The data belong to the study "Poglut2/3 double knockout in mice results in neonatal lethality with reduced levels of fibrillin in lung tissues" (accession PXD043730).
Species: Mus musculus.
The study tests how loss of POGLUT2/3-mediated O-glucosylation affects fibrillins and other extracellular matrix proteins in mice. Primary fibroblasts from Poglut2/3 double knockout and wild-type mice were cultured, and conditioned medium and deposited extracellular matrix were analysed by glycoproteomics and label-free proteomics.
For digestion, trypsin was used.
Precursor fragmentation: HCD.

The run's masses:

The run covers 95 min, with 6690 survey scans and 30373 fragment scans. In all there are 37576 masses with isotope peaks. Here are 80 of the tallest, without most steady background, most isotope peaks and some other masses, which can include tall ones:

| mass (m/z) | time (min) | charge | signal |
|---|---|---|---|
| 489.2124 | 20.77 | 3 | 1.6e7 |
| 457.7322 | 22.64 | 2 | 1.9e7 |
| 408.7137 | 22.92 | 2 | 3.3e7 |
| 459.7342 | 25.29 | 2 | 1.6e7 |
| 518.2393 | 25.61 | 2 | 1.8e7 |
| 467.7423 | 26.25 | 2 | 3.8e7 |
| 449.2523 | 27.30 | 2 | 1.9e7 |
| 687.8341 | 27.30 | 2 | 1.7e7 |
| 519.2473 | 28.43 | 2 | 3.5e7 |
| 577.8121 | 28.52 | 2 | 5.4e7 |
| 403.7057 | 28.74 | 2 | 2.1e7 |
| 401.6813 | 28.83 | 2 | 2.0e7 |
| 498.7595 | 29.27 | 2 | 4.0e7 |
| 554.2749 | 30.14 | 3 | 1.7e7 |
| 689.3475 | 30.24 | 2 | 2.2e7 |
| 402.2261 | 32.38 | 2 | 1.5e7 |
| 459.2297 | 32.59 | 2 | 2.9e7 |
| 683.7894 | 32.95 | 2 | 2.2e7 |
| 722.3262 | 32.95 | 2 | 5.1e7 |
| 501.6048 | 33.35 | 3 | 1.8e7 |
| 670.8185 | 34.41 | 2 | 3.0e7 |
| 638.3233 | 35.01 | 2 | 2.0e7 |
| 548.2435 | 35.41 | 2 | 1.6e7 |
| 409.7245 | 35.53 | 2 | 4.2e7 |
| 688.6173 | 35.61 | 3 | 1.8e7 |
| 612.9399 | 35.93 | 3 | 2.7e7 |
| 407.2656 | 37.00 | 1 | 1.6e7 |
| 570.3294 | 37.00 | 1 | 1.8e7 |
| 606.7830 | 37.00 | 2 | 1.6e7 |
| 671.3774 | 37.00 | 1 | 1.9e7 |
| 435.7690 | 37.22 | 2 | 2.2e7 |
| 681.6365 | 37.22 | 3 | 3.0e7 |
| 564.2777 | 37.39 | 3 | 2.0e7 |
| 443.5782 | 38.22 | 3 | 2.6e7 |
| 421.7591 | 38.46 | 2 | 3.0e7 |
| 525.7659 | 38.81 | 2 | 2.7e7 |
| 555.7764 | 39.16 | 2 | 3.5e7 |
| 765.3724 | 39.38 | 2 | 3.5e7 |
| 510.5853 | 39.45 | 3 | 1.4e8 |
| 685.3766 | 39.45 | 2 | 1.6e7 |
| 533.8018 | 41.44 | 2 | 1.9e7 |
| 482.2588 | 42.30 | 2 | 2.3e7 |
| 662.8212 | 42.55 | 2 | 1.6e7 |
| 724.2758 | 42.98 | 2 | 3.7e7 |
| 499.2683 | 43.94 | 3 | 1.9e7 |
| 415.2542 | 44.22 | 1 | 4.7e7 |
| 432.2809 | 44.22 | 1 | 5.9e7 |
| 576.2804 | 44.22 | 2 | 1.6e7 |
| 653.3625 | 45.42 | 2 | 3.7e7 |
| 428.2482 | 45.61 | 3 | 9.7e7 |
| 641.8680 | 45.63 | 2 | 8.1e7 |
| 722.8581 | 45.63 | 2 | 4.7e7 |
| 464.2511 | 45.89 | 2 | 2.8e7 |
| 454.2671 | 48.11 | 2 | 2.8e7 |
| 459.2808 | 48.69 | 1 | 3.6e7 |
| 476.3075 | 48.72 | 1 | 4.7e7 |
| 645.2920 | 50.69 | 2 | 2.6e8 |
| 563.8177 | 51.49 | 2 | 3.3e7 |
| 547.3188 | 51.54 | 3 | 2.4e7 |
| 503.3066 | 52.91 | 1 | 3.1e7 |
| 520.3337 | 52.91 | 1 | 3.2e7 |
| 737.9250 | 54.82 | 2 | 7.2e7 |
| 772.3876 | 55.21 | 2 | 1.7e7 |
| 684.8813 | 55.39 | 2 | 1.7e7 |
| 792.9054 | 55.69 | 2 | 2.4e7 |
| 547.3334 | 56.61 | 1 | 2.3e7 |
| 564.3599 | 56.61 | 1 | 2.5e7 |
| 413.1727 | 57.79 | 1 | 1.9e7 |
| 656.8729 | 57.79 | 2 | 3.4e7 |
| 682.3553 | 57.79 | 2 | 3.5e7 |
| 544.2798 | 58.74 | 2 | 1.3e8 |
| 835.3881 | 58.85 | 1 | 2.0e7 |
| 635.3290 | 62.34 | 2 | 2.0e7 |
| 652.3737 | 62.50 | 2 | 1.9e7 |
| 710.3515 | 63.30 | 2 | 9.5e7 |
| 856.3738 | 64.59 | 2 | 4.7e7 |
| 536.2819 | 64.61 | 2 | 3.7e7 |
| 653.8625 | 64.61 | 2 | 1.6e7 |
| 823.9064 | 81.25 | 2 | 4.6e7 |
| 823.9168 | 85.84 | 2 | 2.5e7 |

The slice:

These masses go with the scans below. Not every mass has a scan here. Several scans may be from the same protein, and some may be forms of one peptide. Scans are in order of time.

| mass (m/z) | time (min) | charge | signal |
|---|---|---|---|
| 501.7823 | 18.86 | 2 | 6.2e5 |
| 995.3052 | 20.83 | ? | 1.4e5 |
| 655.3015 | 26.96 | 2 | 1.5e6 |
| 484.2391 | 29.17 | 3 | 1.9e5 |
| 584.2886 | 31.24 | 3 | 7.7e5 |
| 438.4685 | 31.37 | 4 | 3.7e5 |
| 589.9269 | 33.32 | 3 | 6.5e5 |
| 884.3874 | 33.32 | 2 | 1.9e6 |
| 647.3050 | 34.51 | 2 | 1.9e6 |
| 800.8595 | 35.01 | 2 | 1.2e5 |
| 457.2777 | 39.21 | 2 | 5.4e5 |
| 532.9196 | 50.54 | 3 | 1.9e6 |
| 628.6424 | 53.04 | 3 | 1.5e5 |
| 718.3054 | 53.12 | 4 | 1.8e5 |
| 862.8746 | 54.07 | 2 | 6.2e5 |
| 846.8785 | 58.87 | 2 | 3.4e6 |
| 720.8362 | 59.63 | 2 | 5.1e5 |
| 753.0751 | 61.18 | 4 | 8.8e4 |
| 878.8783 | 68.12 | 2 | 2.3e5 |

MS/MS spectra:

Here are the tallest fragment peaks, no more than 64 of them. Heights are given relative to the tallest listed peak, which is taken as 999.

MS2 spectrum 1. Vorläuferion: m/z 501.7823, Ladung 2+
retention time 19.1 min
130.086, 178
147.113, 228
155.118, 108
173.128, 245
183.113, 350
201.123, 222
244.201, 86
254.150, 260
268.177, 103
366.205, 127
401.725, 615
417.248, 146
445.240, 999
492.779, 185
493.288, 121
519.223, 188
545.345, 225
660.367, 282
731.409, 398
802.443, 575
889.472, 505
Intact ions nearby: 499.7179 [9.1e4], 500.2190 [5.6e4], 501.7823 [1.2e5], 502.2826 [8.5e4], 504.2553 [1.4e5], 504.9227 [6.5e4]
ID: not identified

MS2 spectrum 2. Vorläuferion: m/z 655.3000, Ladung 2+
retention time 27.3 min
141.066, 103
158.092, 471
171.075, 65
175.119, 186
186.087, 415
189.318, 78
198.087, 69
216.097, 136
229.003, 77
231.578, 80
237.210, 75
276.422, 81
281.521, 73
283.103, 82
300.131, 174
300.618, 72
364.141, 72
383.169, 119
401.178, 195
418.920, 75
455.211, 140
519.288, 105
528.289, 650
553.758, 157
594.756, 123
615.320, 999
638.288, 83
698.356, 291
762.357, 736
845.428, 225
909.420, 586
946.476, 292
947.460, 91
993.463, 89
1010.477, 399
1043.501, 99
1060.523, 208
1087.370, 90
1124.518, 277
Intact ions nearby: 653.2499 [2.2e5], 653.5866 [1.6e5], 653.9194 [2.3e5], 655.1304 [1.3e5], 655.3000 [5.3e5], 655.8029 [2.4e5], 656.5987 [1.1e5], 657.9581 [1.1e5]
ID: NANTFM[Oxidation]SPQQR
Confidence: firm, 99%
From: Matrix Gla protein (Mgp, P19788)
Peak identities: 158.09 -> a2+, 175.12 -> y1+, 186.09 -> b2+, 198.09 -> int(NT-H2O), 216.10 -> int(NT), 283.10 -> b3-NH3+, 300.13 -> b3+, 383.17 -> b4-H2O+, 401.18 -> b4+, 455.21 -> y7++, 528.29 -> y4+, 553.76 -> y9-H2O++, 615.32 -> y5+, 698.36 -> y6-CH4SO+, 762.36 -> y6+, 845.43 -> y7-CH4SO+, 909.42 -> y7+, 946.48 -> y8-CH4SO+, 1010.48 -> y8+, 1060.52 -> y9-CH4SO+, 1124.52 -> y9+

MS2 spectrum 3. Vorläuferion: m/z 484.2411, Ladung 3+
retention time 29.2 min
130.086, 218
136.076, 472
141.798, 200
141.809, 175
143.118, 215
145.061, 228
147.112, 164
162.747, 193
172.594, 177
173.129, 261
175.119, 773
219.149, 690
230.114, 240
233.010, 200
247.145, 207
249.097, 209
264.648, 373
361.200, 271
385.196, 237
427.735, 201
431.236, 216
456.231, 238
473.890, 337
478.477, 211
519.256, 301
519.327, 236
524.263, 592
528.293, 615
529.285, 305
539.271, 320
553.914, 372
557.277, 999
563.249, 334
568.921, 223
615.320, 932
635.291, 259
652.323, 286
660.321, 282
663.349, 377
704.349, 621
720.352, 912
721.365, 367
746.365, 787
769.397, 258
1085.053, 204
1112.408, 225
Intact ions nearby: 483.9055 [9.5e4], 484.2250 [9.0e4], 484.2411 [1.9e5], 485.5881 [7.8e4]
ID: RNANTFMSPQQR as its M+1 isotope
Confidence: firm, 99%
From: Matrix Gla protein (Mgp, P19788)
Peak identities: 175.12 -> y1+, 264.65 -> y4++, 431.24 -> y3+, 456.23 -> b4+, 528.29 -> y4+, 529.29 -> a5+, 539.27 -> b5-H2O+, 557.28 -> b5+, 615.32 -> y5+, 704.35 -> b6+, 746.37 -> y6+

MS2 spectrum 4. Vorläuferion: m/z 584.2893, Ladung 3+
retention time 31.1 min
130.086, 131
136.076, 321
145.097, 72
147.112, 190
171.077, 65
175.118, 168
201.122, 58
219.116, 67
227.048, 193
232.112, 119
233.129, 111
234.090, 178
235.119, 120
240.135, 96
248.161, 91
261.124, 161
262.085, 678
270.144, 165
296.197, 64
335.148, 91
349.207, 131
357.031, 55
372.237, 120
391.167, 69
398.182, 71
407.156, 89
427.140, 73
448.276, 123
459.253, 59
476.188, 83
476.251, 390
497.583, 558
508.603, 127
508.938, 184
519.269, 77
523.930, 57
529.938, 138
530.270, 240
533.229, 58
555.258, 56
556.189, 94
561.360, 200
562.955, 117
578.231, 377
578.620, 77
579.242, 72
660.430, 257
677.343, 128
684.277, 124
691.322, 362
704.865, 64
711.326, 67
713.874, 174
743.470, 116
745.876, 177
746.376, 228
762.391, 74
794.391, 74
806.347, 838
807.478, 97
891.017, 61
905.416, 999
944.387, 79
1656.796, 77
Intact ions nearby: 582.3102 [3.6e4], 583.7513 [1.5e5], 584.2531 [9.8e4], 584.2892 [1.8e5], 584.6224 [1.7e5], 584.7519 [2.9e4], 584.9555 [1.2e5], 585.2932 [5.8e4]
ID: YPHC[Carbamidomethyl]EEKM[Oxidation]VIVTTK
Confidence: firm, 99%
From: C-X-C motif chemokine 14 (Cxcl14, Q9WUQ5)
Peak identities: 130.09 -> y1-NH3+, 136.08 -> imm Y, 147.11 -> y1+, 233.13 -> a2+, 248.16 -> y2+, 261.12 -> b2+, 349.21 -> y3+, 398.18 -> b3+, 427.14 -> int(HC[Carbamidomethyl]E), 448.28 -> y4+, 497.58 -> y12+++, 561.36 -> y5+, 562.96 -> precursor-CH4SO+++, 578.62 -> precursor-NH3+++, 660.43 -> y6+, 677.34 -> y11++, 713.87 -> y12-CH4SO++, 743.47 -> y7-CH4SO+, 745.88 -> y12++, 746.38 -> y12++ isotope, 794.39 -> y13++, 944.39 -> b7+

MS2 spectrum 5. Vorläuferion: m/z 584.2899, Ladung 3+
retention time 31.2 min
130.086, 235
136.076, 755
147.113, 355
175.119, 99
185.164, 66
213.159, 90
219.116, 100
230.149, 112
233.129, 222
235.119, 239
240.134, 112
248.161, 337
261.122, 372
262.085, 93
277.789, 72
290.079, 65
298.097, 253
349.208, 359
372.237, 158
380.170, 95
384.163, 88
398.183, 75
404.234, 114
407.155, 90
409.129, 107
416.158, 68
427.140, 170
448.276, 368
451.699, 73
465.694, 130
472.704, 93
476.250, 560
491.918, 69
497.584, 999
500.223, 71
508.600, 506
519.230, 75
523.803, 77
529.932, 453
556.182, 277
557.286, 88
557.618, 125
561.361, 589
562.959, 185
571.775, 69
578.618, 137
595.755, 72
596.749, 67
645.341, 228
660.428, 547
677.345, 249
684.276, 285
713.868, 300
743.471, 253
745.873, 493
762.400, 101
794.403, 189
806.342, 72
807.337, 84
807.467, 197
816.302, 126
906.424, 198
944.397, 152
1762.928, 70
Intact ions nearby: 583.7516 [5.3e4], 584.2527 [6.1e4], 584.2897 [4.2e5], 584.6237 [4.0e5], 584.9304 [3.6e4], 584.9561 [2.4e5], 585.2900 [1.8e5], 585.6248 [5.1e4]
The same precursor as scan 4 and at about the same time. Recurring here: scan 4's y3+, y4+, y5+, y6+, y11++, y12++, y12+++ and y13++.
ID: YPHC[Carbamidomethyl]EEKM[Oxidation]VIVTTK
Confidence: firm, 99%
From: C-X-C motif chemokine 14 (Cxcl14, Q9WUQ5)
Peak identities: 130.09 -> y1-NH3+, 136.08 -> imm Y, 147.11 -> y1+, 185.16 -> int(VI-CO), 213.16 -> int(VI), 230.15 -> y2-H2O+, 233.13 -> a2+, 235.12 -> int(PH), 248.16 -> y2+, 261.12 -> b2+, 262.09 -> int(C[Carbamidomethyl]E-CO), 290.08 -> int(C[Carbamidomethyl]E), 298.10 -> int(HC[Carbamidomethyl]), 349.21 -> y3+, 372.24 -> y7-CH4SO++, 380.17 -> b3-H2O+, 398.18 -> b3+, 404.23 -> y7++, 409.13 -> int(HC[Carbamidomethyl]E-H2O), 427.14 -> int(HC[Carbamidomethyl]E), 448.28 -> y4+, 472.70 -> b7++, 497.58 -> y12+++, 523.80 -> y9-H2O++, 529.93 -> y13+++, 556.18 -> int(HC[Carbamidomethyl]EE), 561.36 -> y5+, 562.96 -> precursor-CH4SO+++, 578.62 -> precursor-NH3+++, 595.76 -> b9++, 645.34 -> y11-CH4SO++, 660.43 -> y6+, 677.35 -> y11++, 743.47 -> y7-CH4SO+, 745.87 -> y12++, 762.40 -> y13-CH4SO++, 794.40 -> y13++, 807.47 -> y7+, 816.30 -> b6+, 944.40 -> b7+

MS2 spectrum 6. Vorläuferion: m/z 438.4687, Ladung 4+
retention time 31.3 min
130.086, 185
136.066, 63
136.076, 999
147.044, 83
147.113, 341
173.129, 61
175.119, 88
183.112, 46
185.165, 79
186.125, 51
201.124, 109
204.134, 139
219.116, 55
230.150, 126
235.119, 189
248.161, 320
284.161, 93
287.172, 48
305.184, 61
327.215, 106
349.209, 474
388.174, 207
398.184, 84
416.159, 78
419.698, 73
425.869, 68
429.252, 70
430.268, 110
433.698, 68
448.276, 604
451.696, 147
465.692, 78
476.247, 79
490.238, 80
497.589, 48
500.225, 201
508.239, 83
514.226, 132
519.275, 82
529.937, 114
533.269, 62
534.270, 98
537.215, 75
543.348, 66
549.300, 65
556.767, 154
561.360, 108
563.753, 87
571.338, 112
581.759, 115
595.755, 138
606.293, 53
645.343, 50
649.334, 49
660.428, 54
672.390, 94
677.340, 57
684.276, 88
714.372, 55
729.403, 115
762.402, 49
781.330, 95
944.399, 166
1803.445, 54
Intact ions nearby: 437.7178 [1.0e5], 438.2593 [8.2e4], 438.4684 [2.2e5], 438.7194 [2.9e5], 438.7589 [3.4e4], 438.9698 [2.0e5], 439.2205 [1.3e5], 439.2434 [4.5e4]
Same neutral mass as scan 4, at another charge and at about the same time. Shared peaks include scan 4's y1+, y2+, y3+, y4+, y5+, y6+, y11++ and y12+++.
ID: YPHC[Carbamidomethyl]EEKM[Oxidation]VIVTTK
Confidence: firm, 99%
From: C-X-C motif chemokine 14 (Cxcl14, Q9WUQ5)
Peak identities: 130.09 -> y1-NH3+, 136.08 -> imm Y, 147.11 -> y1+, 173.13 -> int(VT-CO), 183.11 -> int(VT-H2O), 201.12 -> int(VT), 230.15 -> y2-H2O+, 235.12 -> int(PH), 248.16 -> y2+, 349.21 -> y3+, 398.18 -> b3+, 430.27 -> y4-H2O+, 448.28 -> y4+, 497.59 -> y12+++, 529.94 -> y13+++, 537.22 -> b8-H2O++, 543.35 -> y5-H2O+, 561.36 -> y5+, 595.76 -> b9++, 645.34 -> y11-CH4SO++, 660.43 -> y6+, 677.34 -> y11++, 781.33 -> int(PHC[Carbamidomethyl]EEK), 944.40 -> b7+

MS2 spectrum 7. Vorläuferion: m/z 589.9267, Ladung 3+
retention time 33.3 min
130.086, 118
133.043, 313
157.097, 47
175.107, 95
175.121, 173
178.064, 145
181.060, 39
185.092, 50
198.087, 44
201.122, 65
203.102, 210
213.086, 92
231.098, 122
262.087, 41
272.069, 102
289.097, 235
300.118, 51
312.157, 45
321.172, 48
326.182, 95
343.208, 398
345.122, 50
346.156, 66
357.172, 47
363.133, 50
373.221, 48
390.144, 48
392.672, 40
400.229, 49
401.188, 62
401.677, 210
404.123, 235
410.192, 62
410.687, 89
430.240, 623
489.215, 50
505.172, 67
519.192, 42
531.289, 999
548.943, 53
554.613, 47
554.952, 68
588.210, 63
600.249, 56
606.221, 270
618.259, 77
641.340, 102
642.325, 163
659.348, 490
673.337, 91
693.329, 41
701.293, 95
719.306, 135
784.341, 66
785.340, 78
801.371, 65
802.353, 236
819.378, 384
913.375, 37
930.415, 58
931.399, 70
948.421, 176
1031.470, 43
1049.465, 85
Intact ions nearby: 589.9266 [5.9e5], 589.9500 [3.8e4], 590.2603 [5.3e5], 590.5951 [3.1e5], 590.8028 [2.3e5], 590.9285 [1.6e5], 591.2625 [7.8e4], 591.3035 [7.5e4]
ID: TTC[Carbamidomethyl]QDITEC[Carbamidomethyl]QTSPAR
Confidence: firm, 99%
From: Fibulin-2 (Fbln2, P37889)
Peak identities: 133.04 -> imm C(cam), 175.11 -> a2+, 175.12 -> y1+, 185.09 -> b2-H2O+, 203.10 -> b2+, 213.09 -> int(TE-H2O), 231.10 -> int(TE), 262.09 -> int(TC[Carbamidomethyl]), 289.10 -> int(C[Carbamidomethyl]Q), 321.17 -> y6-H2O++, 326.18 -> y3-NH3+, 343.21 -> y3+, 345.12 -> b3-H2O+, 363.13 -> b3+, 390.14 -> int(TC[Carbamidomethyl]Q), 401.19 -> y7-H2O++, 401.68 -> y7-NH3++, 404.12 -> int(C[Carbamidomethyl]QD), 410.19 -> y7++, 430.24 -> y4+, 505.17 -> int(TC[Carbamidomethyl]QD), 531.29 -> y5+, 588.21 -> b5-H2O+, 606.22 -> b5+, 641.34 -> y6-H2O+, 642.33 -> y6-NH3+, 659.35 -> y6+, 701.29 -> b6-H2O+, 719.31 -> b6+, 801.37 -> y7-H2O+, 819.38 -> y7+, 930.42 -> y8-H2O+, 948.42 -> y8+, 1049.47 -> y9+

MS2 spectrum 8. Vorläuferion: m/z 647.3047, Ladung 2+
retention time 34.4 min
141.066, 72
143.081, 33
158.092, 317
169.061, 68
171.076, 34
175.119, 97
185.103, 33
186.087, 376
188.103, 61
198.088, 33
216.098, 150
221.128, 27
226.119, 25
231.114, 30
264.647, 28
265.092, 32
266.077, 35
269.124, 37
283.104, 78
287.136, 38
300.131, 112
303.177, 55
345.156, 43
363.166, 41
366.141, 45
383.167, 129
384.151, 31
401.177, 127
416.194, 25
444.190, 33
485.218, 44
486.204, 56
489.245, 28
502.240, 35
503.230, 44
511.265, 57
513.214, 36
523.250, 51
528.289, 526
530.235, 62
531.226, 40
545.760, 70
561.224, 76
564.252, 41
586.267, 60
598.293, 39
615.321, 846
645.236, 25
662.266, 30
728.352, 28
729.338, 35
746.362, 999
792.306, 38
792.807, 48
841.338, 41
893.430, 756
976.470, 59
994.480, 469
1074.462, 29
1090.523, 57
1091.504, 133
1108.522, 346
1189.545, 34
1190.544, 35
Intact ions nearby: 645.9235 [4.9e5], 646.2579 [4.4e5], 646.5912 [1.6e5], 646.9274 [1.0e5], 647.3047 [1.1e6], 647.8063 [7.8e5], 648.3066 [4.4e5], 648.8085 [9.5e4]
Compared with scan 2, this peptide measures about 15.99 Da lighter. Recurring here: scan 2's b2+, b3+, b4+, y1+, y4+ and y5+. Moved by the same mass: scan 2's y6+ to 746.36, y7+ to 893.43, y8+ to 994.48, y9+ to 1108.52.
ID: NANTFMSPQQR
Confidence: firm, 99%
From: Matrix Gla protein (Mgp, P19788)
Peak identities: 158.09 -> a2+, 169.06 -> b2-NH3+, 175.12 -> y1+, 186.09 -> b2+, 188.10 -> int(NT-CO), 198.09 -> int(NT-H2O), 216.10 -> int(NT), 226.12 -> int(PQ), 269.12 -> int(ANT-H2O), 283.10 -> b3-NH3+, 287.14 -> int(ANT), 300.13 -> b3+, 303.18 -> y2+, 345.16 -> int(NTF-H2O), 363.17 -> int(NTF), 383.17 -> b4-H2O+, 384.15 -> b4-NH3+, 401.18 -> b4+, 444.19 -> int(MSPQ), 511.27 -> y4-NH3+, 528.29 -> y4+, 530.24 -> b5-H2O+, 545.76 -> y9-H2O++, 598.29 -> y5-NH3+, 615.32 -> y5+, 662.27 -> b6-NH3+, 728.35 -> y6-H2O+, 729.34 -> y6-NH3+, 746.36 -> y6+, 893.43 -> y7+, 976.47 -> y8-H2O+, 994.48 -> y8+, 1091.50 -> y9-NH3+, 1108.52 -> y9+

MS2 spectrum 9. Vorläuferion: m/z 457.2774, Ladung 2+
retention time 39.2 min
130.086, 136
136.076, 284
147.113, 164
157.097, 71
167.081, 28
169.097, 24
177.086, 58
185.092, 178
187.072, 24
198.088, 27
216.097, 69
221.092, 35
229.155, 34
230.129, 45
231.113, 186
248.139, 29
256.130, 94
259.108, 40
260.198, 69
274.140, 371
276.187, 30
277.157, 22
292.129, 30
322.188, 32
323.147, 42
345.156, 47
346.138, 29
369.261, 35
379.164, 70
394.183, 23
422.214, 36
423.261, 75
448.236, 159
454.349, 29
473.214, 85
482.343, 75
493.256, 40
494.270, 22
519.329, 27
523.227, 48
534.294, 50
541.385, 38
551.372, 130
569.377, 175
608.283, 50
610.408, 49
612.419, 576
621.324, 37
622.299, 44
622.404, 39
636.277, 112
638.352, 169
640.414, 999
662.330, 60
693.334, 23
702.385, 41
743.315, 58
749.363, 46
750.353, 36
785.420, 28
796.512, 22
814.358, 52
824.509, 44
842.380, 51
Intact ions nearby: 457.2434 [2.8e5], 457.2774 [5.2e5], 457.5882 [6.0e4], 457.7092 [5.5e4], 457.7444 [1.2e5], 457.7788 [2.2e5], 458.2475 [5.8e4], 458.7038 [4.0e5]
ID: RVIISAPSA
Confidence: firm, 99%
From: Glyceraldehyde-3-phosphate dehydrogenase (Gapdh, P16858)
Peak identities: 177.09 -> y2+, 256.13 -> y3-H2O+, 274.14 -> y3+, 276.19 -> b5-H2O++, 369.26 -> b3+, 454.35 -> a4+, 482.34 -> b4+, 541.39 -> a5+, 551.37 -> b5-H2O+, 569.38 -> b5+, 612.42 -> a6+, 622.40 -> b6-H2O+, 640.41 -> b6+

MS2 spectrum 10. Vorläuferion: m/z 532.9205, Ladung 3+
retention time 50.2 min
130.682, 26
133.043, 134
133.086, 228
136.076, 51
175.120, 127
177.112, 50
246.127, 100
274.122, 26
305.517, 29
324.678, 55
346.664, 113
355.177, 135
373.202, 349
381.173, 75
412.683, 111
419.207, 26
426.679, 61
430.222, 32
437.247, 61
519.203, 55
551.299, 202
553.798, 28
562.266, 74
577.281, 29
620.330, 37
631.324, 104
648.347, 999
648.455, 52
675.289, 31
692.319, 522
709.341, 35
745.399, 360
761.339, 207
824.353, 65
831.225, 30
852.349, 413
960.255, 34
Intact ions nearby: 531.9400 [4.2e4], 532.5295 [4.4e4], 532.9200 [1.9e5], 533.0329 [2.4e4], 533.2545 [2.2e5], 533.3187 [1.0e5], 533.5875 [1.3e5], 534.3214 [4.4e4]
ID: C[Carbamidomethyl]LRFDC[Carbamidomethyl]PPNYVR
Confidence: firm, 99%
From: Fibulin-2 (Fbln2, P37889)
Peak identities: 133.04 -> a1+, 136.08 -> imm Y, 175.12 -> y1+, 246.13 -> a2+, 274.12 -> b2+, 324.68 -> y5++, 346.66 -> b5++, 373.20 -> y6++, 419.21 -> int(RFD), 426.68 -> b6++, 430.22 -> b3+, 437.25 -> y3+, 551.30 -> y4+, 631.32 -> y5-NH3+, 648.35 -> y5+, 675.29 -> b5-NH3+, 692.32 -> b5+, 745.40 -> y6+, 824.35 -> a6+, 852.35 -> b6+

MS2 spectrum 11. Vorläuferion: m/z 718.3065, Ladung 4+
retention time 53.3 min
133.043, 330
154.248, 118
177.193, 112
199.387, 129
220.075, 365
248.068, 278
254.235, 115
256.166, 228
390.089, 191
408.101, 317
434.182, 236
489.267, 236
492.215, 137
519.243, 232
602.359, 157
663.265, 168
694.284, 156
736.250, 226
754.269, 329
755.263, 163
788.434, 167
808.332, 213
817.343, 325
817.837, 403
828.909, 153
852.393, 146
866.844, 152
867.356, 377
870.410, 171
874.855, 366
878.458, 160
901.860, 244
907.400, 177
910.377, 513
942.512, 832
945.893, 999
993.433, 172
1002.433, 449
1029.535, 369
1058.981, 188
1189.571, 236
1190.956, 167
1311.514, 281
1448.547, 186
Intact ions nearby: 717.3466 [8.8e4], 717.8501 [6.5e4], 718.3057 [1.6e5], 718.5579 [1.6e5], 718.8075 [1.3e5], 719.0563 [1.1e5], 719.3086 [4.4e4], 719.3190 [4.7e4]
ID: C[Carbamidomethyl]SC[Carbamidomethyl]AAGFLLAADGKHC[Carbamidomethyl]EDVNEC[Carbamidomethyl]ETR
Confidence: firm, 99%
From: Fibulin-2 (Fbln2, P37889)
Peak identities: 133.04 -> a1+, 220.08 -> a2+, 248.07 -> b2+, 256.17 -> int(LAA), 390.09 -> b3-H2O+, 408.10 -> b3+, 694.28 -> y5+, 736.25 -> b7-H2O+, 754.27 -> b7+, 808.33 -> y6+, 817.34 -> y13++, 817.84 -> y13++ isotope, 867.36 -> b8+, 874.86 -> y14++, 901.86 -> y15-NH3++, 907.40 -> y7+, 910.38 -> y15++, 945.89 -> y16++, 993.43 -> y17-H2O++, 1002.43 -> y17++, 1058.98 -> y18++, 1311.51 -> y10+, 1448.55 -> y11+
Probable second peptide in the scan: C[Carbamidomethyl]SC[Carbamidomethyl]SPGWIGDGIK, 2+, precursor 718.82. Ions: 489.27 -> y5+, 788.43 -> y7+, 942.51 -> y9+, 1029.54 -> y10+, 1189.57 -> y11+

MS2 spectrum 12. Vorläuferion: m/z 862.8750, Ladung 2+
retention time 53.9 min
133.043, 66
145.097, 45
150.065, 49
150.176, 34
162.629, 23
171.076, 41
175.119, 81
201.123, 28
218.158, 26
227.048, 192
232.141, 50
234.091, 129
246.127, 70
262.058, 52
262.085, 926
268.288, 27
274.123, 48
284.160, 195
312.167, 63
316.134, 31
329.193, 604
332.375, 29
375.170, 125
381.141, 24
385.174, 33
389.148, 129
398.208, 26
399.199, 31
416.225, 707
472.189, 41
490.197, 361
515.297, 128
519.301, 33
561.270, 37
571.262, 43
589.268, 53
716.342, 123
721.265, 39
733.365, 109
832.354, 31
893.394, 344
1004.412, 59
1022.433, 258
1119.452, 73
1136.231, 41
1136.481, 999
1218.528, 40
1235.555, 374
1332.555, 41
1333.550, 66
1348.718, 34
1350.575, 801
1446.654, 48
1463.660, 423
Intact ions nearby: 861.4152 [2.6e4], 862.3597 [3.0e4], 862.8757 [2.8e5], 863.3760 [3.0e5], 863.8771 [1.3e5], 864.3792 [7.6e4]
ID: TC[Carbamidomethyl]IDVNEC[Carbamidomethyl]W[Dioxidation]VSPGR
Confidence: good, 90%
From: Fibulin-2 (Fbln2, P37889)
Peak identities: 133.04 -> imm C(cam), 175.12 -> y1+, 232.14 -> y2+, 234.09 -> a2+, 246.13 -> int(C[Carbamidomethyl]I-CO), 262.09 -> b2+, 274.12 -> int(C[Carbamidomethyl]I), 284.16 -> int(VSP), 312.17 -> y3-NH3+, 329.19 -> y3+, 375.17 -> b3+, 389.15 -> int(C[Carbamidomethyl]ID), 399.20 -> y4-NH3+, 416.23 -> y4+, 472.19 -> b4-H2O+, 490.20 -> b4+, 515.30 -> y5+, 561.27 -> a5+, 571.26 -> b5-H2O+, 589.27 -> b5+, 716.34 -> y6-NH3+, 733.37 -> y6+, 832.35 -> b7+, 893.39 -> y7+, 1022.43 -> y8+, 1119.45 -> y9-NH3+, 1136.48 -> y9+, 1218.53 -> y10-NH3+, 1235.56 -> y10+, 1332.56 -> y11-H2O+, 1333.55 -> y11-NH3+, 1350.58 -> y11+, 1463.66 -> y12+

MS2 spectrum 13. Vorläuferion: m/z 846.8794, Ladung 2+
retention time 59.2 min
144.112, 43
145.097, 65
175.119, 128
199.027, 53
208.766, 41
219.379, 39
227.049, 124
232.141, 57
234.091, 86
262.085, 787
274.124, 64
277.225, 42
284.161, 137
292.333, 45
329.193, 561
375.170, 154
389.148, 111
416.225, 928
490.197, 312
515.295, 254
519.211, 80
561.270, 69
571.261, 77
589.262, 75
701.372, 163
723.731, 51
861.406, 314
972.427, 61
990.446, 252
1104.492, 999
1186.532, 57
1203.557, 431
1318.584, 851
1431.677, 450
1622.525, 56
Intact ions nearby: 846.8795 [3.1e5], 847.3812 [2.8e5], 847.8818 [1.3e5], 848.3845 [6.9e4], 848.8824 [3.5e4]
Compared with scan 12, this peptide measures about 31.99 Da lighter. Shared peaks include scan 12's b3+, b4+, b5+, y1+, y2+, y3+, y4+ and y5+. Shifted by that mass: scan 12's y6+ to 701.37, y7+ to 861.41, y8+ to 990.45, y9+ to 1104.49, y10+ to 1203.56.
ID: TC[Carbamidomethyl]IDVNEC[Carbamidomethyl]WVSPGR
Confidence: firm, 99%
From: Fibulin-2 (Fbln2, P37889)
Peak identities: 175.12 -> y1+, 232.14 -> y2+, 234.09 -> a2+, 262.09 -> b2+, 274.12 -> int(C[Carbamidomethyl]I), 284.16 -> int(VSP), 329.19 -> y3+, 375.17 -> b3+, 389.15 -> int(C[Carbamidomethyl]ID), 416.23 -> y4+, 490.20 -> b4+, 515.30 -> y5+, 561.27 -> a5+, 589.26 -> b5+, 701.37 -> y6+, 861.41 -> y7+, 972.43 -> y8-H2O+, 990.45 -> y8+, 1104.49 -> y9+, 1186.53 -> y10-NH3+, 1203.56 -> y10+, 1318.58 -> y11+, 1431.68 -> y12+

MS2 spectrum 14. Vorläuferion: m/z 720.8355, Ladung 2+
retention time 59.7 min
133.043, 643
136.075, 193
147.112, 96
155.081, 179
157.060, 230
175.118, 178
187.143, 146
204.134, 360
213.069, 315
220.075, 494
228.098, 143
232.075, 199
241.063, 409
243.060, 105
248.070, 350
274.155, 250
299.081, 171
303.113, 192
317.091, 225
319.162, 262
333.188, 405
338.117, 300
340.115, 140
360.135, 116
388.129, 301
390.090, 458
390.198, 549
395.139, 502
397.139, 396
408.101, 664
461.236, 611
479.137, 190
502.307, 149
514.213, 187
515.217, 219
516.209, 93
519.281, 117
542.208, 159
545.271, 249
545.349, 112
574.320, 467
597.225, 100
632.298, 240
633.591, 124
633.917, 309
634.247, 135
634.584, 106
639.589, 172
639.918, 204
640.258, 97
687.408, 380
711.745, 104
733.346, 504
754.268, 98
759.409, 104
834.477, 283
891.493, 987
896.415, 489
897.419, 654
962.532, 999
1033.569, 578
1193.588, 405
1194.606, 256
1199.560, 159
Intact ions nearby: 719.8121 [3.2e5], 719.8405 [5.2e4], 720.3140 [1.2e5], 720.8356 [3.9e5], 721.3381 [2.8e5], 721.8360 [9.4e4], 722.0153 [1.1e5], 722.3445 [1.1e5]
Against scan 11, this peptide measures about 1429.54 Da lighter. Shared peaks include that scan's b2+, b3+ and b7+.
ID: C[Carbamidomethyl]SC[Carbamidomethyl]AAGFLLAADGK
Confidence: firm, 99%
From: Fibulin-2 (Fbln2, P37889)
Peak identities: 133.04 -> a1+, 147.11 -> y1+, 204.13 -> y2+, 220.08 -> a2+, 232.08 -> int(C[Carbamidomethyl]A), 248.07 -> b2+, 303.11 -> int(C[Carbamidomethyl]AA), 319.16 -> y3+, 360.14 -> int(C[Carbamidomethyl]AAG), 390.09 -> b3-H2O+, 390.20 -> y4+, 408.10 -> b3+, 461.24 -> y5+, 479.14 -> b4+, 574.32 -> y6+, 687.41 -> y7+, 754.27 -> b7+, 834.48 -> y8+, 891.49 -> y9+, 962.53 -> y10+, 1033.57 -> y11+, 1193.59 -> y12+

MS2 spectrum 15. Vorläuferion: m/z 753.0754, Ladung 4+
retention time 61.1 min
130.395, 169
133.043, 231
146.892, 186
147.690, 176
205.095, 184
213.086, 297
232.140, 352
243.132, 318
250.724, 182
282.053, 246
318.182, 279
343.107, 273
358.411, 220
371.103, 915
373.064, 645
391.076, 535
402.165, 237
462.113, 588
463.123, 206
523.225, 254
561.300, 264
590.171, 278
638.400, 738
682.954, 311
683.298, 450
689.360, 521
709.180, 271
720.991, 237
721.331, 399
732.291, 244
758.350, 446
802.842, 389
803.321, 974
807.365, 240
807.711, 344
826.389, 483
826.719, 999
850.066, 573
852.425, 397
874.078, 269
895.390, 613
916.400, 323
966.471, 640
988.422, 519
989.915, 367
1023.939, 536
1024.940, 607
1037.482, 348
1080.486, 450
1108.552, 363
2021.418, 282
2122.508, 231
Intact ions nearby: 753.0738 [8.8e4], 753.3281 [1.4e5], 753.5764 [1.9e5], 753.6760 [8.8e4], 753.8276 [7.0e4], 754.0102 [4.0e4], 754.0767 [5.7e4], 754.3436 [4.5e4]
ID: C[Pyro-carbamidomethyl]SC[Carbamidomethyl]AAGFLLAADGKHC[Carbamidomethyl]EDVNEC[Carbamidomethyl]ETRR
Confidence: tentative, 40%
From: Fibulin-2 (Fbln2, P37889), if the peptide is right
Peak identities: 133.04 -> imm C(cam), 318.18 -> int(GFL), 373.06 -> b3-H2O+, 391.08 -> b3+, 462.11 -> b4+, 561.30 -> y4+, 590.17 -> b6+, 682.95 -> y17+++, 721.33 -> y5+, 758.35 -> y19+++, 802.84 -> y12++, 807.37 -> y20+++, 826.39 -> y21+++, 826.72 -> y21+++ isotope, 850.07 -> y22+++, 895.39 -> y14++, 988.42 -> y16++, 1023.94 -> y17++, 1080.49 -> y18++

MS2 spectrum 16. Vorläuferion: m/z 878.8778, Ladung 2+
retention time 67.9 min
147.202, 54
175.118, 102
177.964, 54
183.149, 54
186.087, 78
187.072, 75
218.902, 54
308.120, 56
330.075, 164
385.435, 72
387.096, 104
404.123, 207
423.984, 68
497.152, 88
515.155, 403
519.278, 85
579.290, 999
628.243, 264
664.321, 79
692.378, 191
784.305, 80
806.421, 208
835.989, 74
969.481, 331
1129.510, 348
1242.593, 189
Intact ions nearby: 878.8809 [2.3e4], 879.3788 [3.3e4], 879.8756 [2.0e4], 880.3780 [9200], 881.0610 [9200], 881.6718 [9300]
ID: C[Pyro-carbamidomethyl]GEGQLC[Carbamidomethyl]YNLPGSYR
Confidence: fair, 70%
From: Fibulin-2 (Fbln2, P37889), if the peptide is right
Peak identities: 175.12 -> y1+, 186.09 -> int(GQ), 187.07 -> int(GE), 330.08 -> b3+, 387.10 -> b4+, 497.15 -> b5-H2O+, 515.16 -> b5+, 579.29 -> y5+, 628.24 -> b6+, 692.38 -> y6+, 806.42 -> y7+, 969.48 -> y8+, 1129.51 -> y9+, 1242.59 -> y10+

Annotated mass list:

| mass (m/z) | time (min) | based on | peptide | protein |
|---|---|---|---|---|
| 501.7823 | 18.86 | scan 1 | unassigned | - |
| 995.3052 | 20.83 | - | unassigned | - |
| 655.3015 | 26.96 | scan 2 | NANTFM[Oxidation]SPQQR | Mgp |
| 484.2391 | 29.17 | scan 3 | RNANTFMSPQQR as its M+1 isotope | Mgp |
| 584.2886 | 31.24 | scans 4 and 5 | YPHC[Carbamidomethyl]EEKM[Oxidation]VIVTTK | Cxcl14 |
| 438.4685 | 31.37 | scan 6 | YPHC[Carbamidomethyl]EEKM[Oxidation]VIVTTK | Cxcl14 |
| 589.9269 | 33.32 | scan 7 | TTC[Carbamidomethyl]QDITEC[Carbamidomethyl]QTSPAR | Fbln2 |
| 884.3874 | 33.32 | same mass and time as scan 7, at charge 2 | TTC[Carbamidomethyl]QDITEC[Carbamidomethyl]QTSPAR | Fbln2 |
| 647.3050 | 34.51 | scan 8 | NANTFMSPQQR | Mgp |
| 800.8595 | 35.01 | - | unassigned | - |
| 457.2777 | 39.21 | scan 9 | RVIISAPSA | Gapdh |
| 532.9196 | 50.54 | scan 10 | C[Carbamidomethyl]LRFDC[Carbamidomethyl]PPNYVR | Fbln2 |
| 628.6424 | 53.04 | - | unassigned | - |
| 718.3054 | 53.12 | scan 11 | C[Carbamidomethyl]SC[Carbamidomethyl]AAGFLLAADGKHC[Carbamidomethyl]EDVNEC[Carbamidomethyl]ETR | Fbln2 |
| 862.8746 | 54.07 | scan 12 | TC[Carbamidomethyl]IDVNEC[Carbamidomethyl]W[Dioxidation]VSPGR | Fbln2 |
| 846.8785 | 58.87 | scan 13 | TC[Carbamidomethyl]IDVNEC[Carbamidomethyl]WVSPGR | Fbln2 |
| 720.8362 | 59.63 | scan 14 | C[Carbamidomethyl]SC[Carbamidomethyl]AAGFLLAADGK | Fbln2 |
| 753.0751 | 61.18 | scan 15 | C[Pyro-carbamidomethyl]SC[Carbamidomethyl]AAGFLLAADGKHC[Carbamidomethyl]EDVNEC[Carbamidomethyl]ETRR (only a guess) | Fbln2, if the peptide is right |
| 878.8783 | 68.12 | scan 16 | C[Pyro-carbamidomethyl]GEGQLC[Carbamidomethyl]YNLPGSYR (uncertain) | Fbln2, if the peptide is right |

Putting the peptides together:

- Scans 2, 3 and 8: 2 peptides of Matrix Gla protein (Mgp, P19788). These scans cover residues 38-49 of its 104 residues.
- Scans 7, 10, 11, 12, 13 and 14: 5 peptides of Fibulin-2 (Fbln2, P37889). These scans cover residues 935-948, 963-987, 1088-1099 and 1108-1122 of its 1221 residues. Scans 15 and 16 may belong here too.